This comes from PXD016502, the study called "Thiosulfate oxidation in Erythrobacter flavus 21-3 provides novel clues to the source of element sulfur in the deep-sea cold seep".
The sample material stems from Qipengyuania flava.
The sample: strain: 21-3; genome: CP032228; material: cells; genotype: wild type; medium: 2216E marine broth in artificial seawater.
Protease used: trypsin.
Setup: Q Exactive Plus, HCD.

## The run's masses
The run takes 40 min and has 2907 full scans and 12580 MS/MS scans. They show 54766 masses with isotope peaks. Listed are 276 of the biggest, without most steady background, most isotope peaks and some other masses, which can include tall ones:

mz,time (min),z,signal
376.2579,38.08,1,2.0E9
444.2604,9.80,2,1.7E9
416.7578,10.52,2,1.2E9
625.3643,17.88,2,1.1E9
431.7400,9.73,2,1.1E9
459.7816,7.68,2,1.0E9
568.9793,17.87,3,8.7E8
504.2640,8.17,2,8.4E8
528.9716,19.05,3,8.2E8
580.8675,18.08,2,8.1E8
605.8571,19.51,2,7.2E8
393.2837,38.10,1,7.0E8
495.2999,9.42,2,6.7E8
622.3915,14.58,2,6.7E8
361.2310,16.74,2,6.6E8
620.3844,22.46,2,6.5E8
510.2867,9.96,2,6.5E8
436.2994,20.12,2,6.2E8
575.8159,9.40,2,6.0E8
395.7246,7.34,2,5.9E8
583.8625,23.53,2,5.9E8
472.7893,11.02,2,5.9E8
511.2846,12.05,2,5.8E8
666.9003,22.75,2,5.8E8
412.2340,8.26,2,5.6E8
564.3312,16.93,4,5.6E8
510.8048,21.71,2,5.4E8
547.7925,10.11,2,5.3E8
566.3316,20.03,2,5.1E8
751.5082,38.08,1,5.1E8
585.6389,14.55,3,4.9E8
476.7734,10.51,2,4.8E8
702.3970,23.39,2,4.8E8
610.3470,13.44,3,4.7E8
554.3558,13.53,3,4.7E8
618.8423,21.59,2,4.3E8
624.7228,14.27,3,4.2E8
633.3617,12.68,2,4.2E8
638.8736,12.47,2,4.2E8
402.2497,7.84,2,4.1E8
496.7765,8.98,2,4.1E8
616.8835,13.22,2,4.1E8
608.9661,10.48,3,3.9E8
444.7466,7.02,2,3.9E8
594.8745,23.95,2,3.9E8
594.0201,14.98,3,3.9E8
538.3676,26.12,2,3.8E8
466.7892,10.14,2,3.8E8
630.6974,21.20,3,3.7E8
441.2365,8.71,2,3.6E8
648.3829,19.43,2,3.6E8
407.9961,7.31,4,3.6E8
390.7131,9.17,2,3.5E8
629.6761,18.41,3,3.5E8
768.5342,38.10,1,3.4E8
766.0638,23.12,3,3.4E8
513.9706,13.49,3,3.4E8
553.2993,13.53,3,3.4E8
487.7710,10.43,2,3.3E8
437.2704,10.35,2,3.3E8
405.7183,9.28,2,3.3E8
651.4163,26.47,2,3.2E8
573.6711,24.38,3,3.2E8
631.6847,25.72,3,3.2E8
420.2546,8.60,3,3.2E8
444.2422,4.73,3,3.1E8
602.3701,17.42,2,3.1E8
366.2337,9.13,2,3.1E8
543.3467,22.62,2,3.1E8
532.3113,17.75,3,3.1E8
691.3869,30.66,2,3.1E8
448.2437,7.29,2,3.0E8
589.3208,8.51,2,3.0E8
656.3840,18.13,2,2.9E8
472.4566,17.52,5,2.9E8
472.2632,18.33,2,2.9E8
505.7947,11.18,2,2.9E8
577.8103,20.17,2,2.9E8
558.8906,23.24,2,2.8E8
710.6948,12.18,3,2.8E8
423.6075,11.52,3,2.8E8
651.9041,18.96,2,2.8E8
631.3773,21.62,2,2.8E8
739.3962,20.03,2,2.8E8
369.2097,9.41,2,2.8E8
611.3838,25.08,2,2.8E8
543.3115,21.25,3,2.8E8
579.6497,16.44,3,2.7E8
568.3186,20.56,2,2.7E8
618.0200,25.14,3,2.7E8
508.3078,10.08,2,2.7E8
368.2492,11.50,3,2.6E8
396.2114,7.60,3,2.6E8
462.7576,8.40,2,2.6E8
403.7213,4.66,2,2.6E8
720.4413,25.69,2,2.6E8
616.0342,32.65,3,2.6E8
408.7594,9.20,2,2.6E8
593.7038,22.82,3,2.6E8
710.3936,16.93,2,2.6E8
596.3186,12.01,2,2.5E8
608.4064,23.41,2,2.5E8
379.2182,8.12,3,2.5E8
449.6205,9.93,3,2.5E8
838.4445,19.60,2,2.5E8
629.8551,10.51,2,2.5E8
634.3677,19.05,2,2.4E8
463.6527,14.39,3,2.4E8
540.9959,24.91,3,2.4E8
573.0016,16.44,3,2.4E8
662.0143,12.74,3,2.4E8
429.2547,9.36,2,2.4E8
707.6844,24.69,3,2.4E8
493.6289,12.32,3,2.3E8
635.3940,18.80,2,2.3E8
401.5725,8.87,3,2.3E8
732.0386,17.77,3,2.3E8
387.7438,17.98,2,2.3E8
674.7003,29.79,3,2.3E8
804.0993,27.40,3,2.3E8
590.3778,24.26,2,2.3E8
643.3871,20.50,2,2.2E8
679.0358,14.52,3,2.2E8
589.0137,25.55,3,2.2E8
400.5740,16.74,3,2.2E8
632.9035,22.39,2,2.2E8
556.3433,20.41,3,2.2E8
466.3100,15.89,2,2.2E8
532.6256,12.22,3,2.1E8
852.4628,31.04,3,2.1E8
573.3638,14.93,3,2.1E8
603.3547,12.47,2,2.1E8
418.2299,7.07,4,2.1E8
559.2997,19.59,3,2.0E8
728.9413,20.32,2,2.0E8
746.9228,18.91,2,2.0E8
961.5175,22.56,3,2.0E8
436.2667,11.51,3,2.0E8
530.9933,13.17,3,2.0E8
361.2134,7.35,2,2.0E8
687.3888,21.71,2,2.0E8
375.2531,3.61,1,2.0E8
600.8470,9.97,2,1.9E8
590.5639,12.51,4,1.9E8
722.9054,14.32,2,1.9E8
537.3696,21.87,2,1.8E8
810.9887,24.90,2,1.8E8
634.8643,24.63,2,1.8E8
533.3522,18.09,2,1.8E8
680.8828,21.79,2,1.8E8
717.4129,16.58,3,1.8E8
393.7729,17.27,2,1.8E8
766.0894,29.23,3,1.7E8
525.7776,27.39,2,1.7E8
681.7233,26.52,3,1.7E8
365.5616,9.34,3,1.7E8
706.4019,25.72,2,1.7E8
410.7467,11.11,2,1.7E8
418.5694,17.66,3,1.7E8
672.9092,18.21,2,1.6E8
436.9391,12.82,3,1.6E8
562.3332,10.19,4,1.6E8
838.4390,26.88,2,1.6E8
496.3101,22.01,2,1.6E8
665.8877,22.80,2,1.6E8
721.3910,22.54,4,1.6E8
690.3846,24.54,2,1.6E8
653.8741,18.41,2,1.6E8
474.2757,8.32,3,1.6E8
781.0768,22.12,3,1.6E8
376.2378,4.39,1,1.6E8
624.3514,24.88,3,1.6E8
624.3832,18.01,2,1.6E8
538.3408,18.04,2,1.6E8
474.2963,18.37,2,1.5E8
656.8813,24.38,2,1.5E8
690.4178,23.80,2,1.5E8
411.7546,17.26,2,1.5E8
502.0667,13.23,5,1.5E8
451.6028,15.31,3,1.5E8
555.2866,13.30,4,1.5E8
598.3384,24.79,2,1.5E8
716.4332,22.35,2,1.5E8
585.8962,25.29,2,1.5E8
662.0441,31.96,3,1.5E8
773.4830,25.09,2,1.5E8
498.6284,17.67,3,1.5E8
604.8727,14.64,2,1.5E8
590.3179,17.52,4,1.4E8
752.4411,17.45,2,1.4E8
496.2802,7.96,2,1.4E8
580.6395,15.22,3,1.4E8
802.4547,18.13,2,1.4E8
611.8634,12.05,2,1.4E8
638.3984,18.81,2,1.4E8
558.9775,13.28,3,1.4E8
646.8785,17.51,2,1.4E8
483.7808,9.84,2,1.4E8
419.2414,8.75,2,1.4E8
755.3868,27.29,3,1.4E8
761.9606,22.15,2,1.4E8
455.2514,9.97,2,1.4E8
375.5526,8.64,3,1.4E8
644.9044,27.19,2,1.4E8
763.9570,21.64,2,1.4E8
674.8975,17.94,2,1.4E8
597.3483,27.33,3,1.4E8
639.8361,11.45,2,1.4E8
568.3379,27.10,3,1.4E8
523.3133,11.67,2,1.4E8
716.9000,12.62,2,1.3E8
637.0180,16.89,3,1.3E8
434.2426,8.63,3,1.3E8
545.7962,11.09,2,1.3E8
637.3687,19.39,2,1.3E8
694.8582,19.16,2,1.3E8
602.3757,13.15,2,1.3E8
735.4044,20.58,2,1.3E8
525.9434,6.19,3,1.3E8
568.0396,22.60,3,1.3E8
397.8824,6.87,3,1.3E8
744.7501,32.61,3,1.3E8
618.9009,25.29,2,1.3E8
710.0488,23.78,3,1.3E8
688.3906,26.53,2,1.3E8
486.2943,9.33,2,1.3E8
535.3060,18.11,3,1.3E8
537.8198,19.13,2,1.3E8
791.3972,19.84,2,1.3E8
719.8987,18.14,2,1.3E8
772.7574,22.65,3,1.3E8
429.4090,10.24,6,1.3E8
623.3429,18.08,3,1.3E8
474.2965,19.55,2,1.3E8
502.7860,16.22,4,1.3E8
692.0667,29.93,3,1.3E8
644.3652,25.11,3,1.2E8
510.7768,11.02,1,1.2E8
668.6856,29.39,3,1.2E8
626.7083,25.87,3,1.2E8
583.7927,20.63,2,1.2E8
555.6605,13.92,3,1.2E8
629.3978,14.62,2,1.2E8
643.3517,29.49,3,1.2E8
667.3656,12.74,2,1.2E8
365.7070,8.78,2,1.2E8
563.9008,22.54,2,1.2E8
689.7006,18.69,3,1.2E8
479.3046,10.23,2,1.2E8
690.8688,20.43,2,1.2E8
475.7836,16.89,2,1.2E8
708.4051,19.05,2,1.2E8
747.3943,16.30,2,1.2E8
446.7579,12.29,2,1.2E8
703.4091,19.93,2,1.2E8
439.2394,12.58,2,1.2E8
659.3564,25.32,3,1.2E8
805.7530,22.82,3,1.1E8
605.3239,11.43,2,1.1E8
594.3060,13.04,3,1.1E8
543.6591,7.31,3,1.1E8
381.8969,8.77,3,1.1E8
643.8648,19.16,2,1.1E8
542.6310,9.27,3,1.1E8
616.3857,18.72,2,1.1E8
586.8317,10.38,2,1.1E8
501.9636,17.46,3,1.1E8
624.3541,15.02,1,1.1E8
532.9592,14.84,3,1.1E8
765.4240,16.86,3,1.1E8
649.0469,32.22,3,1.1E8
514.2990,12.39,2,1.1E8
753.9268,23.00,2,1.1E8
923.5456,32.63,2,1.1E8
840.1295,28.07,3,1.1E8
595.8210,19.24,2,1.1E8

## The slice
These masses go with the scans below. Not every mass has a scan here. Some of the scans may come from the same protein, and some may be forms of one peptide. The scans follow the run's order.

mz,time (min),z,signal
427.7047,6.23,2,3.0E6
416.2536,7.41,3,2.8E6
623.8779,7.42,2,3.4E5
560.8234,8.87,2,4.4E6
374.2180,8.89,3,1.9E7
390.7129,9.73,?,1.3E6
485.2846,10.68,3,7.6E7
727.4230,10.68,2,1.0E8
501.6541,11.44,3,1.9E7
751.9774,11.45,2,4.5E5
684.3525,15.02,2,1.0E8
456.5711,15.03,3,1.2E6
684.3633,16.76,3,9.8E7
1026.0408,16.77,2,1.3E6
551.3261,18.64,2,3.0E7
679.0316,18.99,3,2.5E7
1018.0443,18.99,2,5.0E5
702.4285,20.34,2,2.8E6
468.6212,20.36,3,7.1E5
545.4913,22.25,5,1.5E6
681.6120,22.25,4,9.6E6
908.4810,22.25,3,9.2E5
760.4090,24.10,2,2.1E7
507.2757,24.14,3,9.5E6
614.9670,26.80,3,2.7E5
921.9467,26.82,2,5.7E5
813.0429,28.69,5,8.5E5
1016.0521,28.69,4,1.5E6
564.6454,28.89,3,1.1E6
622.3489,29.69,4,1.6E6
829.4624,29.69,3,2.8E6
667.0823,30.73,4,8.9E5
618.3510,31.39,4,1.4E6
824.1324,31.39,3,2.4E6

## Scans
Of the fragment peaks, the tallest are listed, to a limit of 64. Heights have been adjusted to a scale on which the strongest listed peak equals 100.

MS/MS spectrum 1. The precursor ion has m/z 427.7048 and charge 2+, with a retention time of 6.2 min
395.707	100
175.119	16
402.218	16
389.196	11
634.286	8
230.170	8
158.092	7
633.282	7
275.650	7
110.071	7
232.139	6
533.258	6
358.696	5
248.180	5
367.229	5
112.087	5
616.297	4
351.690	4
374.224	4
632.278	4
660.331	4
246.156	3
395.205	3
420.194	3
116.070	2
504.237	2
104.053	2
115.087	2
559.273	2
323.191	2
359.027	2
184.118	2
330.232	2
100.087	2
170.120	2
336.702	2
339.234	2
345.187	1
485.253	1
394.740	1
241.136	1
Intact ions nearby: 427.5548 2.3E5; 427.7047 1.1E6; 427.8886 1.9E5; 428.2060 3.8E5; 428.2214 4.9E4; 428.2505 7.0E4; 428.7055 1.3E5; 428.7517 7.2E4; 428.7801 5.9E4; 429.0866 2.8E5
ID: no reliable match

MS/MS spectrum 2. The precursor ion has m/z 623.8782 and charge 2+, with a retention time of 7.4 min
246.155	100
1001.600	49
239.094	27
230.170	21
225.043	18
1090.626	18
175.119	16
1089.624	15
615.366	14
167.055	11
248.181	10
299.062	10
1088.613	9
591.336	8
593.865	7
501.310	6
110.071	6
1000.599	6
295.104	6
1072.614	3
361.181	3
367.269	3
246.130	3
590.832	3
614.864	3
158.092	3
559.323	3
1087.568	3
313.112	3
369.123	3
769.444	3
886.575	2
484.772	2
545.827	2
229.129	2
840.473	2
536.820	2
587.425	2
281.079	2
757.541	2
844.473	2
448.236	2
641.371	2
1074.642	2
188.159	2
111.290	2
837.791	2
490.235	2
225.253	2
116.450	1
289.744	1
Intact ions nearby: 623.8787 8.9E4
ID: [+229.1629]-K[+229.1629]AVEDAR (high)
Source protein: N-acetyltransferase (D0Y83_03140, A0A3T1CF14, Qipengyuania flava)
Peak annotations: 158.092: y1-NH3; 175.119: y1; 229.129: y2-NH3; 230.170: intact tag; 246.155: y2; 361.181: y3; 490.235: y4; 501.310: b5++; 536.820: b6++; 587.425: b1; 614.864: p-H2O++; 615.366: p-NH3++; 757.541: b3; 886.575: b4; 1001.600: b5

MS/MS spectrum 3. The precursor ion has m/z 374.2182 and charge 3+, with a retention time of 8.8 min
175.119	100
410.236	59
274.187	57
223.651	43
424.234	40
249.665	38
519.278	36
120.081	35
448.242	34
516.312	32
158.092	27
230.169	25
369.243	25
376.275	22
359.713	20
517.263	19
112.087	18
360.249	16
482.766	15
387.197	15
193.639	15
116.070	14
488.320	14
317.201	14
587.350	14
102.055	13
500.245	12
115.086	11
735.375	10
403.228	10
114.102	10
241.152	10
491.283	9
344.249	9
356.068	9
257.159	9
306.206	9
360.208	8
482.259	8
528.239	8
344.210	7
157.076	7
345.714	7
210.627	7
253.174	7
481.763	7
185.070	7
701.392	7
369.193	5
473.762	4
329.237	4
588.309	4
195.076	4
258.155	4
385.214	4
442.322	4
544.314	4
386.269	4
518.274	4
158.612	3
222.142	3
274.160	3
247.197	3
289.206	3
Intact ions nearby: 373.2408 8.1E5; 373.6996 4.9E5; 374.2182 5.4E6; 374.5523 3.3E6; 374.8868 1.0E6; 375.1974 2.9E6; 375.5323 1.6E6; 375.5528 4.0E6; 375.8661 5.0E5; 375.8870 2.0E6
ID: [+229.1629]-RFANEVR (high)
Source protein: Succinylglutamate-semialdehyde dehydrogenase (astD, A0A5P6NB61, Qipengyuania flava)
Peak annotations: 102.055: imm(E); 112.087: imm(R-NH3); 120.081: imm(F); 158.092: y1-NH3; 175.119: y1; 193.639: b1++; 230.169: intact tag; 257.159: y2-NH3; 274.187: y2; 359.713: b4++; 385.214: y3-H2O; 386.269: b1; 403.228: y3; 424.234: b5++; 473.762: b6++; 500.245: y4-NH3; 516.312: b2-NH3; 587.350: b3-NH3; 588.309: y5; 701.392: b4-NH3; 735.375: y6

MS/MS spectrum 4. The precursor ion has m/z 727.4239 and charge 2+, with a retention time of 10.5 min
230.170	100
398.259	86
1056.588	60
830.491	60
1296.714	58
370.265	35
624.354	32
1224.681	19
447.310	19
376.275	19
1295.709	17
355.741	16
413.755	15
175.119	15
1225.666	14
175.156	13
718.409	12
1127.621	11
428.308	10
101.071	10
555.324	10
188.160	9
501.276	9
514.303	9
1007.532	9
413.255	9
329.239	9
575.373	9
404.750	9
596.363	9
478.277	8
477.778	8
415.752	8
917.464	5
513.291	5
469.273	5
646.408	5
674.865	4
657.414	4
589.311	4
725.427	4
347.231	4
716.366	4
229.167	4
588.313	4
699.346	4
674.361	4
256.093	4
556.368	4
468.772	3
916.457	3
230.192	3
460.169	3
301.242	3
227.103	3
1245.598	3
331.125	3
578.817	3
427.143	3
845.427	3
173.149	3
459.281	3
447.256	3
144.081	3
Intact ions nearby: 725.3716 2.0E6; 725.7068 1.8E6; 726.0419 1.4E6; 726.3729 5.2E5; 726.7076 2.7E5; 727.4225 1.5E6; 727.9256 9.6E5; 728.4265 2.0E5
ID: [+229.1629]-PAPEPSAQAK[+229.1629] (high)
Source protein: Dihydrolipoamide acetyltransferase component of pyruvate dehydrogenase complex (D0Y83_09785, A0A5P6NBX3, Qipengyuania flava)
Peak annotations: 101.071: imm(Q); 227.103: int. PE; 230.170: intact tag; 370.265: a2; 376.275: y1; 398.259: b2; 415.752: y6++; 447.310: y2; 575.373: y3; 596.363: a4; 624.354: b4; 646.408: y4; 830.491: y6; 1007.532: b8; 1056.588: y8; 1127.621: y9

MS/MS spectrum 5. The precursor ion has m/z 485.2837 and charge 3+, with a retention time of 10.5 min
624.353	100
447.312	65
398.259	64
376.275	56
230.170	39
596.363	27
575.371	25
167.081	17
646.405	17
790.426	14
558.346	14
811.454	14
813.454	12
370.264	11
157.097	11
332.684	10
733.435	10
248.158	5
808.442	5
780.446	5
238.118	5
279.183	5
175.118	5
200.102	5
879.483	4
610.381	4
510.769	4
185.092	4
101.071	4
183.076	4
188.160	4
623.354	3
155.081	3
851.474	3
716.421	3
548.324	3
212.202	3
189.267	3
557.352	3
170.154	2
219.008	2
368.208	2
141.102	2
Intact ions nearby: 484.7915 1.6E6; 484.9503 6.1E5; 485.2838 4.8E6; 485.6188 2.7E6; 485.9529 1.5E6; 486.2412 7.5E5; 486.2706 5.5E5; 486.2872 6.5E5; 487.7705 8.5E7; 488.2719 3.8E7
Same neutral mass as scan 4, in a different charge state and at about the same time. Recurring here: that scan's b2, b4, y1, y2, y3 and y4.
ID: [+229.1629]-PAPEPSAQAK[+229.1629] (high)
Source protein: Dihydrolipoamide acetyltransferase component of pyruvate dehydrogenase complex (D0Y83_09785, A0A5P6NBX3, Qipengyuania flava)
Peak annotations: 101.071: imm(Q); 157.097: int. PS-CO; 167.081: int. PS-H2O; 185.092: int. PS; 200.102: int. AQ; 230.170: intact tag; 370.264: a2; 376.275: y1; 398.259: b2; 447.312: y2; 558.346: y3-NH3; 575.371: y3; 596.363: a4; 624.353: b4; 646.405: y4; 716.421: y5-NH3; 733.435: y5; 780.446: a6; 790.426: b6-H2O; 808.442: b6; 813.454: y6-NH3; 851.474: a7; 879.483: b7

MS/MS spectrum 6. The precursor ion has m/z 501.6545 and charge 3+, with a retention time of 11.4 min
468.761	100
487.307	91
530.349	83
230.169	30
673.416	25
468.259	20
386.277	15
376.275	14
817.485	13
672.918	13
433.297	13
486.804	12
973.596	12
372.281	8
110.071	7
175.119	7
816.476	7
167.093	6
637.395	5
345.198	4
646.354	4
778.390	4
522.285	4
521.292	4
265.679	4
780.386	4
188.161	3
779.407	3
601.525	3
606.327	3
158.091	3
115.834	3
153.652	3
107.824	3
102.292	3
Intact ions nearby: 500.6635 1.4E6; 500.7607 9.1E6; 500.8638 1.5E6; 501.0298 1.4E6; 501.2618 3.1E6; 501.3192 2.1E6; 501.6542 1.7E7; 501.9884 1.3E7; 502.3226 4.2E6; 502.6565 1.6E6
ID: [+229.1629]-K[+229.1629]LASDPGK[+229.1629] (fairly high)
Source protein: Succinylglutamate-semialdehyde dehydrogenase (astD, A0A5P6NB61, Qipengyuania flava)
Peak annotations: 230.169: intact tag; 265.679: y3++; 376.275: y1; 386.277: b3++; 433.297: y2; 487.307: b5++; 530.349: y3; 973.596: b5

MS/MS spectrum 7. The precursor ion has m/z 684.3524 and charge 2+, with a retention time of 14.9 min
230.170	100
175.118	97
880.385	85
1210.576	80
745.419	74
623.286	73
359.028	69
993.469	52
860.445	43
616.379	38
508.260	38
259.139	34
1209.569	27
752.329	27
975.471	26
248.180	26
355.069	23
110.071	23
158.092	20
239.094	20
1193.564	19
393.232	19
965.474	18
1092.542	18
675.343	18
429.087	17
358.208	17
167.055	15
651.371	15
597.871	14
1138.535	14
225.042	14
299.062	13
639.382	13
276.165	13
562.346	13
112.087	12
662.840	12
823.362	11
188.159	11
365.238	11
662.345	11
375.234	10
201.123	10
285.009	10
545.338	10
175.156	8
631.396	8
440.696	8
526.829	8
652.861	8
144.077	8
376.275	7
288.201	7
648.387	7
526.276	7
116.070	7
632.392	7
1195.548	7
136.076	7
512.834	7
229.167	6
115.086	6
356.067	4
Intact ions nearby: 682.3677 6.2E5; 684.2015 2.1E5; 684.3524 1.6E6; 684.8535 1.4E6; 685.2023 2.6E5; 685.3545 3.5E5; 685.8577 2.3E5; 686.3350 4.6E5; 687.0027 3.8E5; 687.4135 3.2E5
ID: [+229.1629]-YDDEAGIVTR (high)
Source protein: Dihydrolipoamide acetyltransferase component of pyruvate dehydrogenase complex (D0Y83_09785, A0A5P6NBX3, Qipengyuania flava)
Peak annotations: 112.087: imm(R-NH3); 136.076: imm(Y); 158.092: y1-NH3; 175.118: y1; 201.123: int. VT; 230.170: intact tag; 259.139: y2-NH3; 276.165: y2; 358.208: y3-NH3; 365.238: a1; 375.234: y3; 393.232: b1; 508.260: b2; 545.338: y5; 616.379: y6; 623.286: b3; 675.343: p-H2O++; 745.419: y7; 752.329: b4; 823.362: b5; 860.445: y8; 880.385: b6; 965.474: a7; 975.471: y9; 993.469: b7; 1092.542: b8

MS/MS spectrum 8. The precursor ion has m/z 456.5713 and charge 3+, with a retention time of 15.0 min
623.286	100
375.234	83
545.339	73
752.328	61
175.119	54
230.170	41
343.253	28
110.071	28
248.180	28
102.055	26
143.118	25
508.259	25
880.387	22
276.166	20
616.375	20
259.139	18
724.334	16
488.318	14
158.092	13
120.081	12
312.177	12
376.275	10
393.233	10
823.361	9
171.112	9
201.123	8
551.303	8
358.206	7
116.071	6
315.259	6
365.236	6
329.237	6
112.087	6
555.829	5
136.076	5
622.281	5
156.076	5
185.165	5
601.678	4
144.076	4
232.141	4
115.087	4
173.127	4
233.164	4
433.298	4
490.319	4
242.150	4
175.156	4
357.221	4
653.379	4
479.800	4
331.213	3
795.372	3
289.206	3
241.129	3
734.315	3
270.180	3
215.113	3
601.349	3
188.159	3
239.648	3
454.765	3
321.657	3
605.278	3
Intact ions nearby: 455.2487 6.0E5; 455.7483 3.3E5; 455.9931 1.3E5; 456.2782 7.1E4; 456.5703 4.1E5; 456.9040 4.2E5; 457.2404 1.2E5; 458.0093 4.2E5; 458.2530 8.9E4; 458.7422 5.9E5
Same neutral mass as scan 7, at another charge and at about the same time. Recurring here: that scan's b4, b5, b6, y1, y2, y3, y5 and y6.
ID: [+229.1629]-YDDEAGIVTR (high)
Source protein: Dihydrolipoamide acetyltransferase component of pyruvate dehydrogenase complex (D0Y83_09785, A0A5P6NBX3, Qipengyuania flava)
Peak annotations: 102.055: imm(E); 112.087: imm(R-NH3); 136.076: imm(Y); 143.118: int. GI-CO; 158.092: y1-NH3; 171.112: int. GI; 173.127: int. VT-CO; 175.119: y1; 201.123: int. VT; 230.170: intact tag; 242.150: int. AGI; 259.139: y2-NH3; 270.180: int. GIV; 276.166: y2; 357.221: y3-H2O; 358.206: y3-NH3; 365.236: a1; 375.234: y3; 393.233: b1; 488.318: y4; 508.259: b2; 545.339: y5; 605.278: b3-H2O; 616.375: y6; 623.286: b3; 724.334: a4; 734.315: b4-H2O; 752.328: b4; 795.372: a5; 823.361: b5; 880.387: b6

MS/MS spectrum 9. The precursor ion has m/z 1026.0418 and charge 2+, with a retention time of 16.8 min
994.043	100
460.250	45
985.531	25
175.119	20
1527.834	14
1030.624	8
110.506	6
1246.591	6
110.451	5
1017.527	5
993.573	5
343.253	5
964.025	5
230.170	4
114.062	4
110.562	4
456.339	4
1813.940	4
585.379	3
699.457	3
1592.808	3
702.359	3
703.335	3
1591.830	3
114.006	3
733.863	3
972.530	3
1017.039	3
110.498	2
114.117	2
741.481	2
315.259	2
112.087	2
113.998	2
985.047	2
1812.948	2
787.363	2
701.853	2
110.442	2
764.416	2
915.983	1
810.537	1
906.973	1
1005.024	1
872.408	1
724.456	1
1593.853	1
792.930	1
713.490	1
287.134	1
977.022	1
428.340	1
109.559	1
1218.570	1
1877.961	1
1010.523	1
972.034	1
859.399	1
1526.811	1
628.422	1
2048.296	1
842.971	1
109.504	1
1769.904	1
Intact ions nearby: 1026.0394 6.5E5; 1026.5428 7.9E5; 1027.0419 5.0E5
ID: [+229.1629]-IIERPM[+15.9949]YVTGADGVER (fairly high)
Source protein: Dihydrolipoamide acetyltransferase component of pyruvate dehydrogenase complex (D0Y83_09785, A0A5P6NBX3, Qipengyuania flava)
Peak annotations: 112.087: imm(R-NH3); 175.119: y1; 230.170: intact tag; 287.134: y2-NH3; 315.259: a1; 343.253: b1; 428.340: a2; 456.339: b2; 460.250: y4; 585.379: b3; 703.335: y7; 713.490: a4; 724.456: b4-NH3; 741.481: b4; 787.363: y8-NH3; 994.043: p-CH4SO++; 1017.039: p-H2O++; 1017.527: p-NH3++; 1527.834: b12-CH4SO; 1591.830: b12

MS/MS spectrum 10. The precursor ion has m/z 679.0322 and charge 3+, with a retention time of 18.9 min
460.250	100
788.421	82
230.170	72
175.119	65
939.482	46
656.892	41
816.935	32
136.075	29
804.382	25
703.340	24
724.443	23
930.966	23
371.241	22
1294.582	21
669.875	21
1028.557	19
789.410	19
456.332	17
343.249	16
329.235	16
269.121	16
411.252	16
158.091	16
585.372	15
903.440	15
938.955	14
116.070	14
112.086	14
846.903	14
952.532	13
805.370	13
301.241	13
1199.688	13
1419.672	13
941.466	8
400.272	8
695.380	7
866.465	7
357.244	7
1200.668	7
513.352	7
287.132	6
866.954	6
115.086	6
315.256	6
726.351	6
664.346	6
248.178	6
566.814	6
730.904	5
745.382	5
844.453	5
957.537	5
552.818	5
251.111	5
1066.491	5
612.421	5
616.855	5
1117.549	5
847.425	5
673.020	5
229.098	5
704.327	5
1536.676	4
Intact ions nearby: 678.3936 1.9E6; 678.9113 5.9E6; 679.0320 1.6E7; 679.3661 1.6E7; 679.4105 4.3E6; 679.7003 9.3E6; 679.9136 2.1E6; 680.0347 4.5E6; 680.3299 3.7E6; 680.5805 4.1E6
Compared with scan 9, this peptide measures about 15.99 Da lighter. Recurring here: scan 9's b1, b2, b3, y1, y4 and y7.
ID: [+229.1629]-IIERPMYVTGADGVER (high)
Source protein: Dihydrolipoamide acetyltransferase component of pyruvate dehydrogenase complex (D0Y83_09785, A0A5P6NBX3, Qipengyuania flava)
Peak annotations: 112.086: imm(R-NH3); 136.075: imm(Y); 158.091: y1-NH3; 175.119: y1; 229.098: int. PM; 230.170: intact tag; 287.132: y2-NH3; 315.256: a1; 343.249: b1; 371.241: b4++; 411.252: b5-NH3++; 456.332: b2; 460.250: y4; 566.814: b7++; 585.372: b3; 673.020: p-H2O+++; 695.380: b10++; 703.340: y7; 724.443: b4-NH3; 730.904: b11++; 788.421: b12++; 804.382: y8; 816.935: b13++; 846.903: y15++; 866.465: b14++; 903.440: y9; 930.966: b15++; 952.532: b6-NH3; 1066.491: y10; 1294.582: y12

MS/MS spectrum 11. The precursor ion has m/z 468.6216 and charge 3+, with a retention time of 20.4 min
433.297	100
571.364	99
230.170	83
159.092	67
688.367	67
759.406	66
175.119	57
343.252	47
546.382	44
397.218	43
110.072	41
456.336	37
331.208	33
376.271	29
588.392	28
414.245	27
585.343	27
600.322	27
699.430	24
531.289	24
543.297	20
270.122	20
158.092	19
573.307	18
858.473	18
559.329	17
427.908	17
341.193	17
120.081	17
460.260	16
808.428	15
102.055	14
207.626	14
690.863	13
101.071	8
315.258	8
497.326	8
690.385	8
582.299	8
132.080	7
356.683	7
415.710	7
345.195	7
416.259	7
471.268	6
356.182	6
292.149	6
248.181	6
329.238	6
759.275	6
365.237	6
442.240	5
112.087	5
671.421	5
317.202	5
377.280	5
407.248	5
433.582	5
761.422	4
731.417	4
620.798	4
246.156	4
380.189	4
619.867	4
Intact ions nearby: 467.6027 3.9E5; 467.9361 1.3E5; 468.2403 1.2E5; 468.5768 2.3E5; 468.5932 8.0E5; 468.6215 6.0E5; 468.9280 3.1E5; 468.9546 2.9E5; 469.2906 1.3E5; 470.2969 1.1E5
ID: [+229.1629]-TEVEAVIGK[+229.1629] (fairly high)
Source protein: Succinylglutamate-semialdehyde dehydrogenase (astD, A0A5P6NB61, Qipengyuania flava)
Peak annotations: 102.055: imm(E); 230.170: intact tag; 376.271: y1; 433.297: y2; 460.260: b2; 546.382: y3; 559.329: b3; 688.367: b4; 731.417: a5; 759.406: b5; 858.473: b6

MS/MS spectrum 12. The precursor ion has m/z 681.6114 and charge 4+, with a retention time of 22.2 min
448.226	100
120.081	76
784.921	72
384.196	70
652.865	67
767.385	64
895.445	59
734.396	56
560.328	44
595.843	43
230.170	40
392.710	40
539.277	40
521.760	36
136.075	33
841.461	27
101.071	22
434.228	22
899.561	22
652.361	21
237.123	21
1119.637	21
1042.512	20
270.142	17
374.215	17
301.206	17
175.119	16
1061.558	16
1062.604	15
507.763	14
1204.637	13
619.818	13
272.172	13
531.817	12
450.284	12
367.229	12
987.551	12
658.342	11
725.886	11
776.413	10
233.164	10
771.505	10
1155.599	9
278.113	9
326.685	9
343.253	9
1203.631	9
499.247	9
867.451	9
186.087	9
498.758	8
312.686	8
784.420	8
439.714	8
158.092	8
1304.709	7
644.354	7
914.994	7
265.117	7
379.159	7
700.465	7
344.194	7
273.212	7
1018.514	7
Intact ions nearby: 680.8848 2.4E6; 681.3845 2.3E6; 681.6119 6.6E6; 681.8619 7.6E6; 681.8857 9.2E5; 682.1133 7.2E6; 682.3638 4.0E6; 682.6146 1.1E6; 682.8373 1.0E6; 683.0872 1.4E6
ID: [+229.1629]-HGDLDQFLTYNAGYGAAAK[+229.1629]PR (high)
Source protein: Dihydrolipoamide acetyltransferase component of pyruvate dehydrogenase complex (D0Y83_09785, A0A5P6NBX3, Qipengyuania flava)
Peak annotations: 101.071: imm(Q); 120.081: imm(F); 136.075: imm(Y); 158.092: y1-NH3; 175.119: y1; 186.087: int. NA; 230.170: intact tag; 237.123: int. TY-CO; 265.117: int. TY; 270.142: b3++; 272.172: y2; 278.113: int. YN; 326.685: b4++; 367.229: b1; 379.159: int. TYN; 384.196: b5++; 439.714: b6-NH3++; 448.226: b6++; 450.284: y7++; 521.760: b7++; 531.817: y8++; 539.277: b3; 560.328: y9++; 595.843: y10++; 619.818: b9-H2O++; 644.354: y11-NH3++; 652.361: b4; 652.865: y11++; 700.465: y4; 725.886: y12-NH3++; 734.396: y12++; 767.385: b5; 771.505: y5; 776.413: y13-NH3++; 784.921: y13++; 841.461: y14++; 867.451: a6; 895.445: b6; 899.561: y7; 914.994: y15++; 1042.512: b7; 1119.637: y9; 1155.599: b8

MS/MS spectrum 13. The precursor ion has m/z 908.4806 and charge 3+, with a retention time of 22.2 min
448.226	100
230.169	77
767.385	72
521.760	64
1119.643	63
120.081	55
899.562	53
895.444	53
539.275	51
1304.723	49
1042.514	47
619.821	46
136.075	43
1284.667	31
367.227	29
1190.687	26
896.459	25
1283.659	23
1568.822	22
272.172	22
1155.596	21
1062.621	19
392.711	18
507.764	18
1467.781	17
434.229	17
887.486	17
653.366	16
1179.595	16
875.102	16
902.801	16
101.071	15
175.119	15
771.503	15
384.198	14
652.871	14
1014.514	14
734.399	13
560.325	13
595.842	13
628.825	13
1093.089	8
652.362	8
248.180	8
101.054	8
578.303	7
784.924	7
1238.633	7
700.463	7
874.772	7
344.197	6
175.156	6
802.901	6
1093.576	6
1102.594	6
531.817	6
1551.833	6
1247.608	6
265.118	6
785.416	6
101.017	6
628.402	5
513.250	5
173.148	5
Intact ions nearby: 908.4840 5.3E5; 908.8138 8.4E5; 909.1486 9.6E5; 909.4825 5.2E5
The same neutral mass as scan 12, in a different charge state and at about the same time. Shared peaks include that scan's y7, y8++, y9, y9++, y10++, y11++, y12++ and y13++.
ID: [+229.1629]-HGDLDQFLTYNAGYGAAAK[+229.1629]PR (high)
Source protein: Dihydrolipoamide acetyltransferase component of pyruvate dehydrogenase complex (D0Y83_09785, A0A5P6NBX3, Qipengyuania flava)
Peak annotations: 101.071: imm(Q); 120.081: imm(F); 136.075: imm(Y); 175.119: y1; 230.169: intact tag; 265.118: int. TY; 272.172: y2; 367.227: b1; 384.198: b5++; 448.226: b6++; 513.250: b7-NH3++; 521.760: b7++; 531.817: y8++; 539.275: b3; 560.325: y9++; 578.303: b8++; 595.842: y10++; 619.821: b9-H2O++; 628.825: b9++; 652.362: b4; 652.871: y11++; 700.463: y4; 734.399: y12++; 767.385: b5; 771.503: y5; 784.924: y13++; 802.901: b12++; 895.444: b6; 899.562: y7; 902.801: p-NH3+++; 1014.514: a7; 1042.514: b7; 1062.621: y8; 1093.089: y18++; 1119.643: y9; 1155.596: b8; 1190.687: y10; 1238.633: b9-H2O; 1304.723: y11; 1467.781: y12; 1568.822: y13

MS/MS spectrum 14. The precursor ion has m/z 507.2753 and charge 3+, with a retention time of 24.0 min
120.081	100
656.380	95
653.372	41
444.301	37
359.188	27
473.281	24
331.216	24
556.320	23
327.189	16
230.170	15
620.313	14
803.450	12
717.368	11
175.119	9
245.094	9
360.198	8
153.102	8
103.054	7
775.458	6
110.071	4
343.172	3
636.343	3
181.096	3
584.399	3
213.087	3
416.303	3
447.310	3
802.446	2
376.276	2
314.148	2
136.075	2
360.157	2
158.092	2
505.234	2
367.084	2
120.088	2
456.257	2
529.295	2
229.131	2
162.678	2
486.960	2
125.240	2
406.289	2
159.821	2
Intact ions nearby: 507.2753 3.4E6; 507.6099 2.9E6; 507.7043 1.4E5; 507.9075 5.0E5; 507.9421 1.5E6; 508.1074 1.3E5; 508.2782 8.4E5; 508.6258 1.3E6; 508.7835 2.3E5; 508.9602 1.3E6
ID: [+229.1629]-TLPDFPM[+15.9949]INAR (high)
Source protein: Dihydrolipoamide acetyltransferase component of pyruvate dehydrogenase complex (D0Y83_09785, A0A5P6NBX3, Qipengyuania flava)
Peak annotations: 120.081: imm(F); 158.092: y1-NH3; 175.119: y1; 213.087: int. PD; 229.131: y2-NH3; 230.170: intact tag; 245.094: int. PM[+15.9949]; 327.189: y6-CH4SO++; 331.216: b1; 343.172: y3-NH3; 359.188: y6++; 360.157: int. PDF; 360.198: y3; 416.303: a2; 444.301: b2; 456.257: y4-NH3; 473.281: y4; 556.320: y5-CH4SO; 620.313: y5; 653.372: y6-CH4SO; 656.380: b4; 717.368: y6; 775.458: a5; 803.450: b5

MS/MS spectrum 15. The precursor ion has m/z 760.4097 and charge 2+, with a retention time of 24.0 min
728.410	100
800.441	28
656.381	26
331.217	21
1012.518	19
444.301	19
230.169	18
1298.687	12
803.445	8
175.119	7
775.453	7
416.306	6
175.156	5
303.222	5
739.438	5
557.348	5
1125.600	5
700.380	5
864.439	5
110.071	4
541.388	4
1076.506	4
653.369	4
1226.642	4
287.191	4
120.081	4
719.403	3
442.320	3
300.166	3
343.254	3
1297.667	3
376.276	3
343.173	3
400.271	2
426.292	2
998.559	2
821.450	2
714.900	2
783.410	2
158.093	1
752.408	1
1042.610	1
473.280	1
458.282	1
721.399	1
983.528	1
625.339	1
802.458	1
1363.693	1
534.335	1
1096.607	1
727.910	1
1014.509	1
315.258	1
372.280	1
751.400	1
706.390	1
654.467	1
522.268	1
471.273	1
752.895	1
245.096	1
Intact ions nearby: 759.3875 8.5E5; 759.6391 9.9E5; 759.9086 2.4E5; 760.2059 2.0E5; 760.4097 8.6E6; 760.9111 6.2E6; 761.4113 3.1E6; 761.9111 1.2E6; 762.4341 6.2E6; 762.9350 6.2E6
Same neutral mass as scan 14, at another charge and at about the same time. The peaks in common include that scan's b1, b2, b4, b5, y1 and y4.
ID: [+229.1629]-TLPDFPM[+15.9949]INAR (high)
Source protein: Dihydrolipoamide acetyltransferase component of pyruvate dehydrogenase complex (D0Y83_09785, A0A5P6NBX3, Qipengyuania flava)
Peak annotations: 120.081: imm(F); 158.093: y1-NH3; 175.119: y1; 230.169: intact tag; 303.222: a1; 331.217: b1; 343.173: y3-NH3; 416.306: a2; 426.292: b2-H2O; 444.301: b2; 473.280: y4; 653.369: y6-CH4SO; 656.381: b4; 728.410: p-CH4SO++; 751.400: p-H2O++; 775.453: a5; 800.441: y7-CH4SO; 803.445: b5; 864.439: y7; 1012.518: y9-CH4SO; 1125.600: y10-CH4SO

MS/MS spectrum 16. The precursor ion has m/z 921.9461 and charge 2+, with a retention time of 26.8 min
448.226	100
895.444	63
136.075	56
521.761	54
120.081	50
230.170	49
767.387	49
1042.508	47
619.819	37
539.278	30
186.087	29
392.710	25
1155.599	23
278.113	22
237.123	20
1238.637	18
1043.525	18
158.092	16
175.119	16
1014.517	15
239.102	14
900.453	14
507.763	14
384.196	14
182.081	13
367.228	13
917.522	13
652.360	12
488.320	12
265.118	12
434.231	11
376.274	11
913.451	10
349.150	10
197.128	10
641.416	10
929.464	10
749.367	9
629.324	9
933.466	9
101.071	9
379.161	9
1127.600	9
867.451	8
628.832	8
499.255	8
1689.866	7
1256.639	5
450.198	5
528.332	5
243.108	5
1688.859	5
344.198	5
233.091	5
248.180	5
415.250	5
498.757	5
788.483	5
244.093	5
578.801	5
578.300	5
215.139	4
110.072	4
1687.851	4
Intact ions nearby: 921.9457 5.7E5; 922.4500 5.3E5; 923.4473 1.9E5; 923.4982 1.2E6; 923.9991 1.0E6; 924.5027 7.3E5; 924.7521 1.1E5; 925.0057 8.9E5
Relative to scan 12, this peptide measures about 880.54 Da lighter. The peaks in common include that scan's b1, b3, b4, b5, b6, b7, b7++ and b8. Moved by the same mass: that scan's y9 to 239.102 (y2 here).
ID: [+229.1629]-HGDLDQFLTYNAGY (high)
Source protein: Dihydrolipoamide acetyltransferase component of pyruvate dehydrogenase complex (D0Y83_09785, A0A5P6NBX3, Qipengyuania flava)
Peak annotations: 101.071: imm(Q); 110.072: imm(H); 120.081: imm(F); 136.075: imm(Y); 158.092: int. NA-CO; 182.081: y1; 186.087: int. NA; 197.128: int. LT-H2O; 215.139: int. LT; 230.170: intact tag; 237.123: int. TY-CO; 239.102: y2; 243.108: int. NAG; 244.093: int. DQ; 265.118: int. TY; 278.113: int. YN; 349.150: int. YNA; 367.228: b1; 379.161: int. TYN; 450.198: int. TYNA; 521.761: b7++; 539.278: b3; 578.300: b8++; 578.801: b8++ iso1; 619.819: b9-H2O++; 628.832: b9++; 652.360: b4; 767.387: b5; 867.451: a6; 895.444: b6; 1014.517: a7; 1042.508: b7; 1127.600: a8; 1155.599: b8; 1238.637: b9-H2O; 1256.639: b9

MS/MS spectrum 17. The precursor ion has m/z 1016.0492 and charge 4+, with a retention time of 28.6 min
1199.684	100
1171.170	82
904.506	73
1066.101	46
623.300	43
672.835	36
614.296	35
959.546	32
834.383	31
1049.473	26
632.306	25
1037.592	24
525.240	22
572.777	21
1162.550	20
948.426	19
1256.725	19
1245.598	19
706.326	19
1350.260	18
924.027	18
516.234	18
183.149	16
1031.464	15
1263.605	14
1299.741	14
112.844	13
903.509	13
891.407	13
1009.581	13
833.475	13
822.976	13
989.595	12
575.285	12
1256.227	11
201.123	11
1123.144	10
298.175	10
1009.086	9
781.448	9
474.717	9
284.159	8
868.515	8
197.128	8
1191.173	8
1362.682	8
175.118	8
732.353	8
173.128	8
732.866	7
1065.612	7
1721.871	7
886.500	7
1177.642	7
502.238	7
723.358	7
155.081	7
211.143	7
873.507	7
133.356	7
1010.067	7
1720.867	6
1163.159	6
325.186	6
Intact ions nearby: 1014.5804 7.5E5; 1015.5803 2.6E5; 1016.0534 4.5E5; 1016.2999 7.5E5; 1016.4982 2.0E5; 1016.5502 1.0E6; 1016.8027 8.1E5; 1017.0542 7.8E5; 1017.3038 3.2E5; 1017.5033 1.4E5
ID: [+229.1629]-SEEMQGGTLTVTSLGPLGGVATTPVINRPEVAIIGPNR (high)
Source protein: Dihydrolipoamide acetyltransferase component of pyruvate dehydrogenase complex (D0Y83_09785, A0A5P6NBX3, Qipengyuania flava)
Peak annotations: 155.081: int. GP; 173.128: int. TV-CO; 175.118: y1; 183.149: int. PL-CO; 197.128: int. PV; 201.123: int. TV; 211.143: int. PL; 298.175: int. TPV; 325.186: int. GPLG; 575.285: b3; 706.326: b4; 822.976: y15++; 834.383: b5; 873.507: y16++; 891.407: b6; 924.027: y17++; 948.426: b7; 959.546: y18++; 1009.086: y19++; 1009.581: y19++ iso1; 1031.464: b8-H2O; 1037.592: y20++; 1049.473: b8; 1065.612: y10; 1066.101: y21++; 1162.550: b9; 1171.170: y23++; 1191.173: y24-NH3++; 1199.684: y24++; 1245.598: b10-H2O; 1256.227: y25++; 1256.725: y25++ iso1; 1263.605: b10; 1299.741: y26++; 1350.260: y27++; 1362.682: b11; 1720.867: b15; 1721.871: b15 iso1

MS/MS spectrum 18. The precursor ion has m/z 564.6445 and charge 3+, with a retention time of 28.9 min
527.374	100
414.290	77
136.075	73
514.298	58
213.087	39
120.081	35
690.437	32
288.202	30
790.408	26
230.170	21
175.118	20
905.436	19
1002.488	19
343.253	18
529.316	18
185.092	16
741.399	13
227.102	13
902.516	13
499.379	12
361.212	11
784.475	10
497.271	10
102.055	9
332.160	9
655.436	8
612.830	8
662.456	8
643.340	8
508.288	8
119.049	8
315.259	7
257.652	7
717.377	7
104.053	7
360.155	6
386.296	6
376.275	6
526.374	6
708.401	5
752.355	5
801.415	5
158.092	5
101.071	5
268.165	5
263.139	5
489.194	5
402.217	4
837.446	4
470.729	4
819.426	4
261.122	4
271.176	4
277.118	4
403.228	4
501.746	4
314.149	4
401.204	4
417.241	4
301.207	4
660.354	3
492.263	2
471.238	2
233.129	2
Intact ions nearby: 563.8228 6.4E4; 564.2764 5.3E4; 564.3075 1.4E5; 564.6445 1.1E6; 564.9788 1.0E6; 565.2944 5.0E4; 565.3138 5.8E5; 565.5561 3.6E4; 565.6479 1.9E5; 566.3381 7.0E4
ID: [+229.1629]-IALYPDFEPEIR (high)
Source protein: Hydrolase (EKJ_00270, A0A3T1CDY1, Qipengyuania flava)
Peak annotations: 102.055: imm(E); 120.081: imm(F); 136.075: imm(Y); 158.092: y1-NH3; 175.118: y1; 185.092: int. PD-CO; 213.087: int. PD; 227.102: int. EP; 230.170: intact tag; 233.129: int. YP-CO; 257.652: y4++; 261.122: int. YP; 271.176: y2-NH3; 277.118: int. FE; 288.202: y2; 315.259: a1; 343.253: b1; 360.155: int. PDF; 386.296: a2; 414.290: b2; 417.241: y3; 489.194: int. PDFE; 497.271: y4-NH3; 499.379: a3; 501.746: y8++; 514.298: y4; 527.374: b3; 643.340: y5; 690.437: b4; 790.408: y6; 902.516: b6; 905.436: y7; 1002.488: y8

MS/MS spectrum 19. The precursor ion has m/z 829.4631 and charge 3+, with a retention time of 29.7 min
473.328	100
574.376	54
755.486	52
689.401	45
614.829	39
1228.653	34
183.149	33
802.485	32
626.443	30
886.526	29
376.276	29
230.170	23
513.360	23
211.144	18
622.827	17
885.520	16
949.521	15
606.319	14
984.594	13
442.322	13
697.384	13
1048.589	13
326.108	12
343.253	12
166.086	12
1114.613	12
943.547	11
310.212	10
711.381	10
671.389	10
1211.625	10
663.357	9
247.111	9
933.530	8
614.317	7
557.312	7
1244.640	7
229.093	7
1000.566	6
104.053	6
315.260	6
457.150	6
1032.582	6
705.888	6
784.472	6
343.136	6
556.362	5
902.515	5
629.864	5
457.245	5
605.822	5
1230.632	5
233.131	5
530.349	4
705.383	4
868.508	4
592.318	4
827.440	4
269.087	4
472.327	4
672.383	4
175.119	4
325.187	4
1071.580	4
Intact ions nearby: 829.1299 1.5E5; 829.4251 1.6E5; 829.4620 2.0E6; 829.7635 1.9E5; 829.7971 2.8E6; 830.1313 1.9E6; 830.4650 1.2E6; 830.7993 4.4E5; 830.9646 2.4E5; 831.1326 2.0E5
ID: [+229.1629]-IVALEMGGNNPIVM[+15.9949]LDTPK[+229.1629] (high)
Source protein: Succinylglutamate-semialdehyde dehydrogenase (astD, A0A5P6NB61, Qipengyuania flava)
Peak annotations: 104.053: imm(M); 183.149: int. PI-CO; 211.144: int. PI; 229.093: int. NN; 230.170: intact tag; 247.111: int. VM[+15.9949]; 310.212: int. PIV; 315.260: a1; 325.187: int. NPI; 343.136: int. GGNN; 343.253: b1; 376.276: y1; 442.322: b2; 457.245: int. PIVM[+15.9949]; 473.328: y2; 513.360: b3; 556.362: y3-H2O; 574.376: y3; 626.443: b4; 629.864: y9++; 671.389: y4-H2O; 689.401: y4; 755.486: b5; 784.472: y5-H2O; 802.485: y5; 868.508: b6-H2O; 885.520: y6-CH4SO; 886.526: b6; 943.547: b7; 949.521: y6; 984.594: y7-CH4SO; 1000.566: b8; 1048.589: y7; 1114.613: b9; 1211.625: b10-NH3; 1228.653: b10

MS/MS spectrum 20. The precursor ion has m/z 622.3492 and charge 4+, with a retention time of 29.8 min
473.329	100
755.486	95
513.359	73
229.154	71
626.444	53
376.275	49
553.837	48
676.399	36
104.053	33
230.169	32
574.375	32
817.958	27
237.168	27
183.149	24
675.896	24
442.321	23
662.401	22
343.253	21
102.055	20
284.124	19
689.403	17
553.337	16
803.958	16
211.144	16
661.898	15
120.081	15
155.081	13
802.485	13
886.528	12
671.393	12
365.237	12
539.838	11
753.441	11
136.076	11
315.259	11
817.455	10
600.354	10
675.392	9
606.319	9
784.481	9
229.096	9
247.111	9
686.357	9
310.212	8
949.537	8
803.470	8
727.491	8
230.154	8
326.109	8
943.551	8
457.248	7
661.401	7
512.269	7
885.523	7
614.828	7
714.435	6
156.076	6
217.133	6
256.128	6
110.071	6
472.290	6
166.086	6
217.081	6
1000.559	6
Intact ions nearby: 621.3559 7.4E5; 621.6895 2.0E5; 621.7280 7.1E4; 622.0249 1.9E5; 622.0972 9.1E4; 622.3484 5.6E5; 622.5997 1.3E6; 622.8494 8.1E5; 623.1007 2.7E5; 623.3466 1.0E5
Same neutral mass as scan 19, at another charge and at about the same time. The peaks in common include scan 19's b6, b7, b8, y1, y2, y3, y4 and y5.
ID: [+229.1629]-IVALEMGGNNPIVM[+15.9949]LDTPK[+229.1629] (high)
Source protein: Succinylglutamate-semialdehyde dehydrogenase (astD, A0A5P6NB61, Qipengyuania flava)
Peak annotations: 102.055: imm(E); 104.053: imm(M); 183.149: int. PI-CO; 211.144: int. PI; 217.081: int. DT; 230.169: intact tag; 237.168: y2++; 247.111: int. VM[+15.9949]; 310.212: int. PIV; 315.259: a1; 343.253: b1; 376.275: y1; 442.321: b2; 457.248: int. PIVM[+15.9949]; 473.329: y2; 513.359: b3; 574.375: y3; 626.444: b4; 671.393: y4-H2O; 689.403: y4; 727.491: a5; 755.486: b5; 784.481: y5-H2O; 802.485: y5; 885.523: y6-CH4SO; 886.528: b6; 943.551: b7; 1000.559: b8

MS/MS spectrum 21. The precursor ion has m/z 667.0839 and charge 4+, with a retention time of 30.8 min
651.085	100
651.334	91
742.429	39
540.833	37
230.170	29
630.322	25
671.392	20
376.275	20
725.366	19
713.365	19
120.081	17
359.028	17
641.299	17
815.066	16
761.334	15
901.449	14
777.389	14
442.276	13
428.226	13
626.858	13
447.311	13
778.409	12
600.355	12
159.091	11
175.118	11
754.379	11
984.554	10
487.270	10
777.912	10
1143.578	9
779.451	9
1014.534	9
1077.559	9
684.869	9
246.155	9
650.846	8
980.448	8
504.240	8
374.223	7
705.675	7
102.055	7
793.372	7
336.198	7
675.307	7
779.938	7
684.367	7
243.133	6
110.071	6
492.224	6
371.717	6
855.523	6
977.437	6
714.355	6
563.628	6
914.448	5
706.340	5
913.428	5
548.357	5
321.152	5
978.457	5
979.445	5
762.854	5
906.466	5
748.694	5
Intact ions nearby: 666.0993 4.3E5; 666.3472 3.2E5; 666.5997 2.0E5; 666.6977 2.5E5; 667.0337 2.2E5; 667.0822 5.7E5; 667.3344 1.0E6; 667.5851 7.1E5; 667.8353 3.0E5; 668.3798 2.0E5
ID: unassigned

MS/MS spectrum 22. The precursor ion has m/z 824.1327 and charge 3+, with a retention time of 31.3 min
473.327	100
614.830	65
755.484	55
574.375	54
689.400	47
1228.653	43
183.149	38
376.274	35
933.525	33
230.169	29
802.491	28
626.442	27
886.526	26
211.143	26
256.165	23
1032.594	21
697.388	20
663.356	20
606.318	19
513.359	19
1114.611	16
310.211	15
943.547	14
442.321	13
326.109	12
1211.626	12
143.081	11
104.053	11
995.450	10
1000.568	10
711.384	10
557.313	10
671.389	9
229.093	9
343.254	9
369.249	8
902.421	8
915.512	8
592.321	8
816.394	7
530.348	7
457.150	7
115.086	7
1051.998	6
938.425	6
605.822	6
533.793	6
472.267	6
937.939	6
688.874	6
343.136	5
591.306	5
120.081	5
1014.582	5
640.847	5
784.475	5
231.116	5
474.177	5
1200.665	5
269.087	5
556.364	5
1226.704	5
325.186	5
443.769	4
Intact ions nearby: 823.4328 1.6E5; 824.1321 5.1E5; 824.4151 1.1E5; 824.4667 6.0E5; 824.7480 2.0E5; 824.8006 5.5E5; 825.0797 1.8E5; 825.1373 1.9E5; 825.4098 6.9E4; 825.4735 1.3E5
Compared with scan 19, this peptide measures about 15.99 Da lighter. The peaks in common include that scan's b8, b9, b10, y1, y2, y3, y4 and y5. Shifted by that mass: that scan's y6 to 933.525, y7 to 1032.594.
ID: [+229.1629]-IVALEMGGNNPIVMLDTPK[+229.1629] (high)
Source protein: Succinylglutamate-semialdehyde dehydrogenase (astD, A0A5P6NB61, Qipengyuania flava)
Peak annotations: 104.053: imm(M); 183.149: int. PI-CO; 211.143: int. PI; 229.093: int. NN; 230.169: intact tag; 231.116: int. VM; 310.211: int. PIV; 325.186: int. NPI; 343.136: int. GGNN; 343.254: b1; 376.274: y1; 442.321: b2; 473.327: y2; 513.359: b3; 556.364: y3-H2O; 574.375: y3; 626.442: b4; 671.389: y4-H2O; 689.400: y4; 755.484: b5; 784.475: y5-H2O; 802.491: y5; 886.526: b6; 915.512: y6-H2O; 933.525: y6; 943.547: b7; 1000.568: b8; 1014.582: y7-H2O; 1032.594: y7; 1114.611: b9; 1200.665: a10; 1211.626: b10-NH3; 1228.653: b10

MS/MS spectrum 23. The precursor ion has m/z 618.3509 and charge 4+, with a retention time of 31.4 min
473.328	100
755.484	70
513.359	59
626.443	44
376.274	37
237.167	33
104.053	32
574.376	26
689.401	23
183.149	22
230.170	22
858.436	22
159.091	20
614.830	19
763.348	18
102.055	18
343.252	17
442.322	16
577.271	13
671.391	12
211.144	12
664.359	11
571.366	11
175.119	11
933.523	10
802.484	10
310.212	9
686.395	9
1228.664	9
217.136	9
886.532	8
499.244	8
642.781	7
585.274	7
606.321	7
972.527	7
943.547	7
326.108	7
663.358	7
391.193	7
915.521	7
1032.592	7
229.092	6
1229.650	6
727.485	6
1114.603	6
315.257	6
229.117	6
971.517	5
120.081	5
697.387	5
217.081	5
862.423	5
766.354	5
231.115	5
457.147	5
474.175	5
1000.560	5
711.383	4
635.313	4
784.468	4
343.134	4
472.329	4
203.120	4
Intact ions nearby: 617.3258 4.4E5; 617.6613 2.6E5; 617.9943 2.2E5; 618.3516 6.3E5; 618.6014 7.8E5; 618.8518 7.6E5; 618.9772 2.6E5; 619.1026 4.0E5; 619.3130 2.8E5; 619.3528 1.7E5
The same neutral mass as scan 22, in a different charge state and at about the same time. Shared peaks include that scan's b10, y1, y2, y3, y4, y5, y6 and y7.
ID: [+229.1629]-IVALEMGGNNPIVMLDTPK[+229.1629] (high)
Source protein: Succinylglutamate-semialdehyde dehydrogenase (astD, A0A5P6NB61, Qipengyuania flava)
Peak annotations: 102.055: imm(E); 104.053: imm(M); 183.149: int. PI-CO; 203.120: int. VM-CO; 211.144: int. PI; 217.081: int. DT; 229.092: int. NN; 229.117: int. LD; 230.170: intact tag; 231.115: int. VM; 237.167: y2++; 310.212: int. PIV; 315.257: a1; 343.134: int. GGNN; 343.252: b1; 376.274: y1; 442.322: b2; 473.328: y2; 513.359: b3; 574.376: y3; 626.443: b4; 671.391: y4-H2O; 689.401: y4; 727.485: a5; 755.484: b5; 784.468: y5-H2O; 802.484: y5; 886.532: b6; 915.521: y6-H2O; 933.523: y6; 943.547: b7; 1000.560: b8; 1032.592: y7; 1114.603: b9; 1228.664: b10

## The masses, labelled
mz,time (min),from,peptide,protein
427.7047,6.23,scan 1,unassigned,-
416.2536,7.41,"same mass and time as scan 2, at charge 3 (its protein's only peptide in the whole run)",[+229.1629]-K[+229.1629]AVEDAR,N-acetyltransferase (A0A3T1CF14) (rests on one peptide)
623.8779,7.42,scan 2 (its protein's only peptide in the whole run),[+229.1629]-K[+229.1629]AVEDAR,N-acetyltransferase (A0A3T1CF14) (rests on one peptide)
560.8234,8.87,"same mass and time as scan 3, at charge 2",[+229.1629]-RFANEVR,astD
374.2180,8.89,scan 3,[+229.1629]-RFANEVR,astD
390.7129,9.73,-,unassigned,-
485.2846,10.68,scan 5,[+229.1629]-PAPEPSAQAK[+229.1629],Dihydrolipoamide acetyltransferase component of pyruvate dehydrogenase complex (A0A5P6NBX3)
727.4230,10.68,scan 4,[+229.1629]-PAPEPSAQAK[+229.1629],Dihydrolipoamide acetyltransferase component of pyruvate dehydrogenase complex (A0A5P6NBX3)
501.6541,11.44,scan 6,[+229.1629]-K[+229.1629]LASDPGK[+229.1629],astD
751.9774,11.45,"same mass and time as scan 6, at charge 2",[+229.1629]-K[+229.1629]LASDPGK[+229.1629],astD
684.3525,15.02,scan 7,[+229.1629]-YDDEAGIVTR,Dihydrolipoamide acetyltransferase component of pyruvate dehydrogenase complex (A0A5P6NBX3)
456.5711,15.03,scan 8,[+229.1629]-YDDEAGIVTR,Dihydrolipoamide acetyltransferase component of pyruvate dehydrogenase complex (A0A5P6NBX3)
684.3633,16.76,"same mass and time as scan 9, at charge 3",[+229.1629]-IIERPM[+15.9949]YVTGADGVER,Dihydrolipoamide acetyltransferase component of pyruvate dehydrogenase complex (A0A5P6NBX3)
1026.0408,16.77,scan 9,[+229.1629]-IIERPM[+15.9949]YVTGADGVER,Dihydrolipoamide acetyltransferase component of pyruvate dehydrogenase complex (A0A5P6NBX3)
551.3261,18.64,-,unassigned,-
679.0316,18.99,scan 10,[+229.1629]-IIERPMYVTGADGVER,Dihydrolipoamide acetyltransferase component of pyruvate dehydrogenase complex (A0A5P6NBX3)
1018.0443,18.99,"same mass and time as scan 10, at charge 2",[+229.1629]-IIERPMYVTGADGVER,Dihydrolipoamide acetyltransferase component of pyruvate dehydrogenase complex (A0A5P6NBX3)
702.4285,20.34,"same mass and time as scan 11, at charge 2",[+229.1629]-TEVEAVIGK[+229.1629],astD
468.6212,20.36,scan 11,[+229.1629]-TEVEAVIGK[+229.1629],astD
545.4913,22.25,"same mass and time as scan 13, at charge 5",[+229.1629]-HGDLDQFLTYNAGYGAAAK[+229.1629]PR,Dihydrolipoamide acetyltransferase component of pyruvate dehydrogenase complex (A0A5P6NBX3)
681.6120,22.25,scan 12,[+229.1629]-HGDLDQFLTYNAGYGAAAK[+229.1629]PR,Dihydrolipoamide acetyltransferase component of pyruvate dehydrogenase complex (A0A5P6NBX3)
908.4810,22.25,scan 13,[+229.1629]-HGDLDQFLTYNAGYGAAAK[+229.1629]PR,Dihydrolipoamide acetyltransferase component of pyruvate dehydrogenase complex (A0A5P6NBX3)
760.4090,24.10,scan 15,[+229.1629]-TLPDFPM[+15.9949]INAR,Dihydrolipoamide acetyltransferase component of pyruvate dehydrogenase complex (A0A5P6NBX3)
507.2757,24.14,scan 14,[+229.1629]-TLPDFPM[+15.9949]INAR,Dihydrolipoamide acetyltransferase component of pyruvate dehydrogenase complex (A0A5P6NBX3)
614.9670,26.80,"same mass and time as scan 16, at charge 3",[+229.1629]-HGDLDQFLTYNAGY,Dihydrolipoamide acetyltransferase component of pyruvate dehydrogenase complex (A0A5P6NBX3)
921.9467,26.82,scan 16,[+229.1629]-HGDLDQFLTYNAGY,Dihydrolipoamide acetyltransferase component of pyruvate dehydrogenase complex (A0A5P6NBX3)
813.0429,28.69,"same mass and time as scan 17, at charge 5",[+229.1629]-SEEMQGGTLTVTSLGPLGGVATTPVINRPEVAIIGPNR,Dihydrolipoamide acetyltransferase component of pyruvate dehydrogenase complex (A0A5P6NBX3)
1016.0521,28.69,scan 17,[+229.1629]-SEEMQGGTLTVTSLGPLGGVATTPVINRPEVAIIGPNR,Dihydrolipoamide acetyltransferase component of pyruvate dehydrogenase complex (A0A5P6NBX3)
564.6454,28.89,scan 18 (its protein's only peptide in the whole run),[+229.1629]-IALYPDFEPEIR,Hydrolase (A0A3T1CDY1) (rests on one peptide)
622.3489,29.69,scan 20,[+229.1629]-IVALEMGGNNPIVM[+15.9949]LDTPK[+229.1629],astD
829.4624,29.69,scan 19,[+229.1629]-IVALEMGGNNPIVM[+15.9949]LDTPK[+229.1629],astD
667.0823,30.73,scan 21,unassigned,-
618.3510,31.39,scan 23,[+229.1629]-IVALEMGGNNPIVMLDTPK[+229.1629],astD
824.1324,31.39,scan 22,[+229.1629]-IVALEMGGNNPIVMLDTPK[+229.1629],astD

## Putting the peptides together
- Scans 3, 6, 11, 19, 20, 22 and 23: 4 peptides of Succinylglutamate-semialdehyde dehydrogenase (astD, A0A5P6NB61, Qipengyuania flava). These scans cover residues 52-58, 81-89 and 217-243 of its 470 residues.
- Scans 4, 5, 7, 8, 9, 10, 12, 13, 14, 15, 16 and 17: 7 peptides of Dihydrolipoamide acetyltransferase component of pyruvate dehydrogenase complex (D0Y83_09785, A0A5P6NBX3, Qipengyuania flava). These scans cover residues 142-151, 182-202, 271-291 and 341-394 of its 437 residues.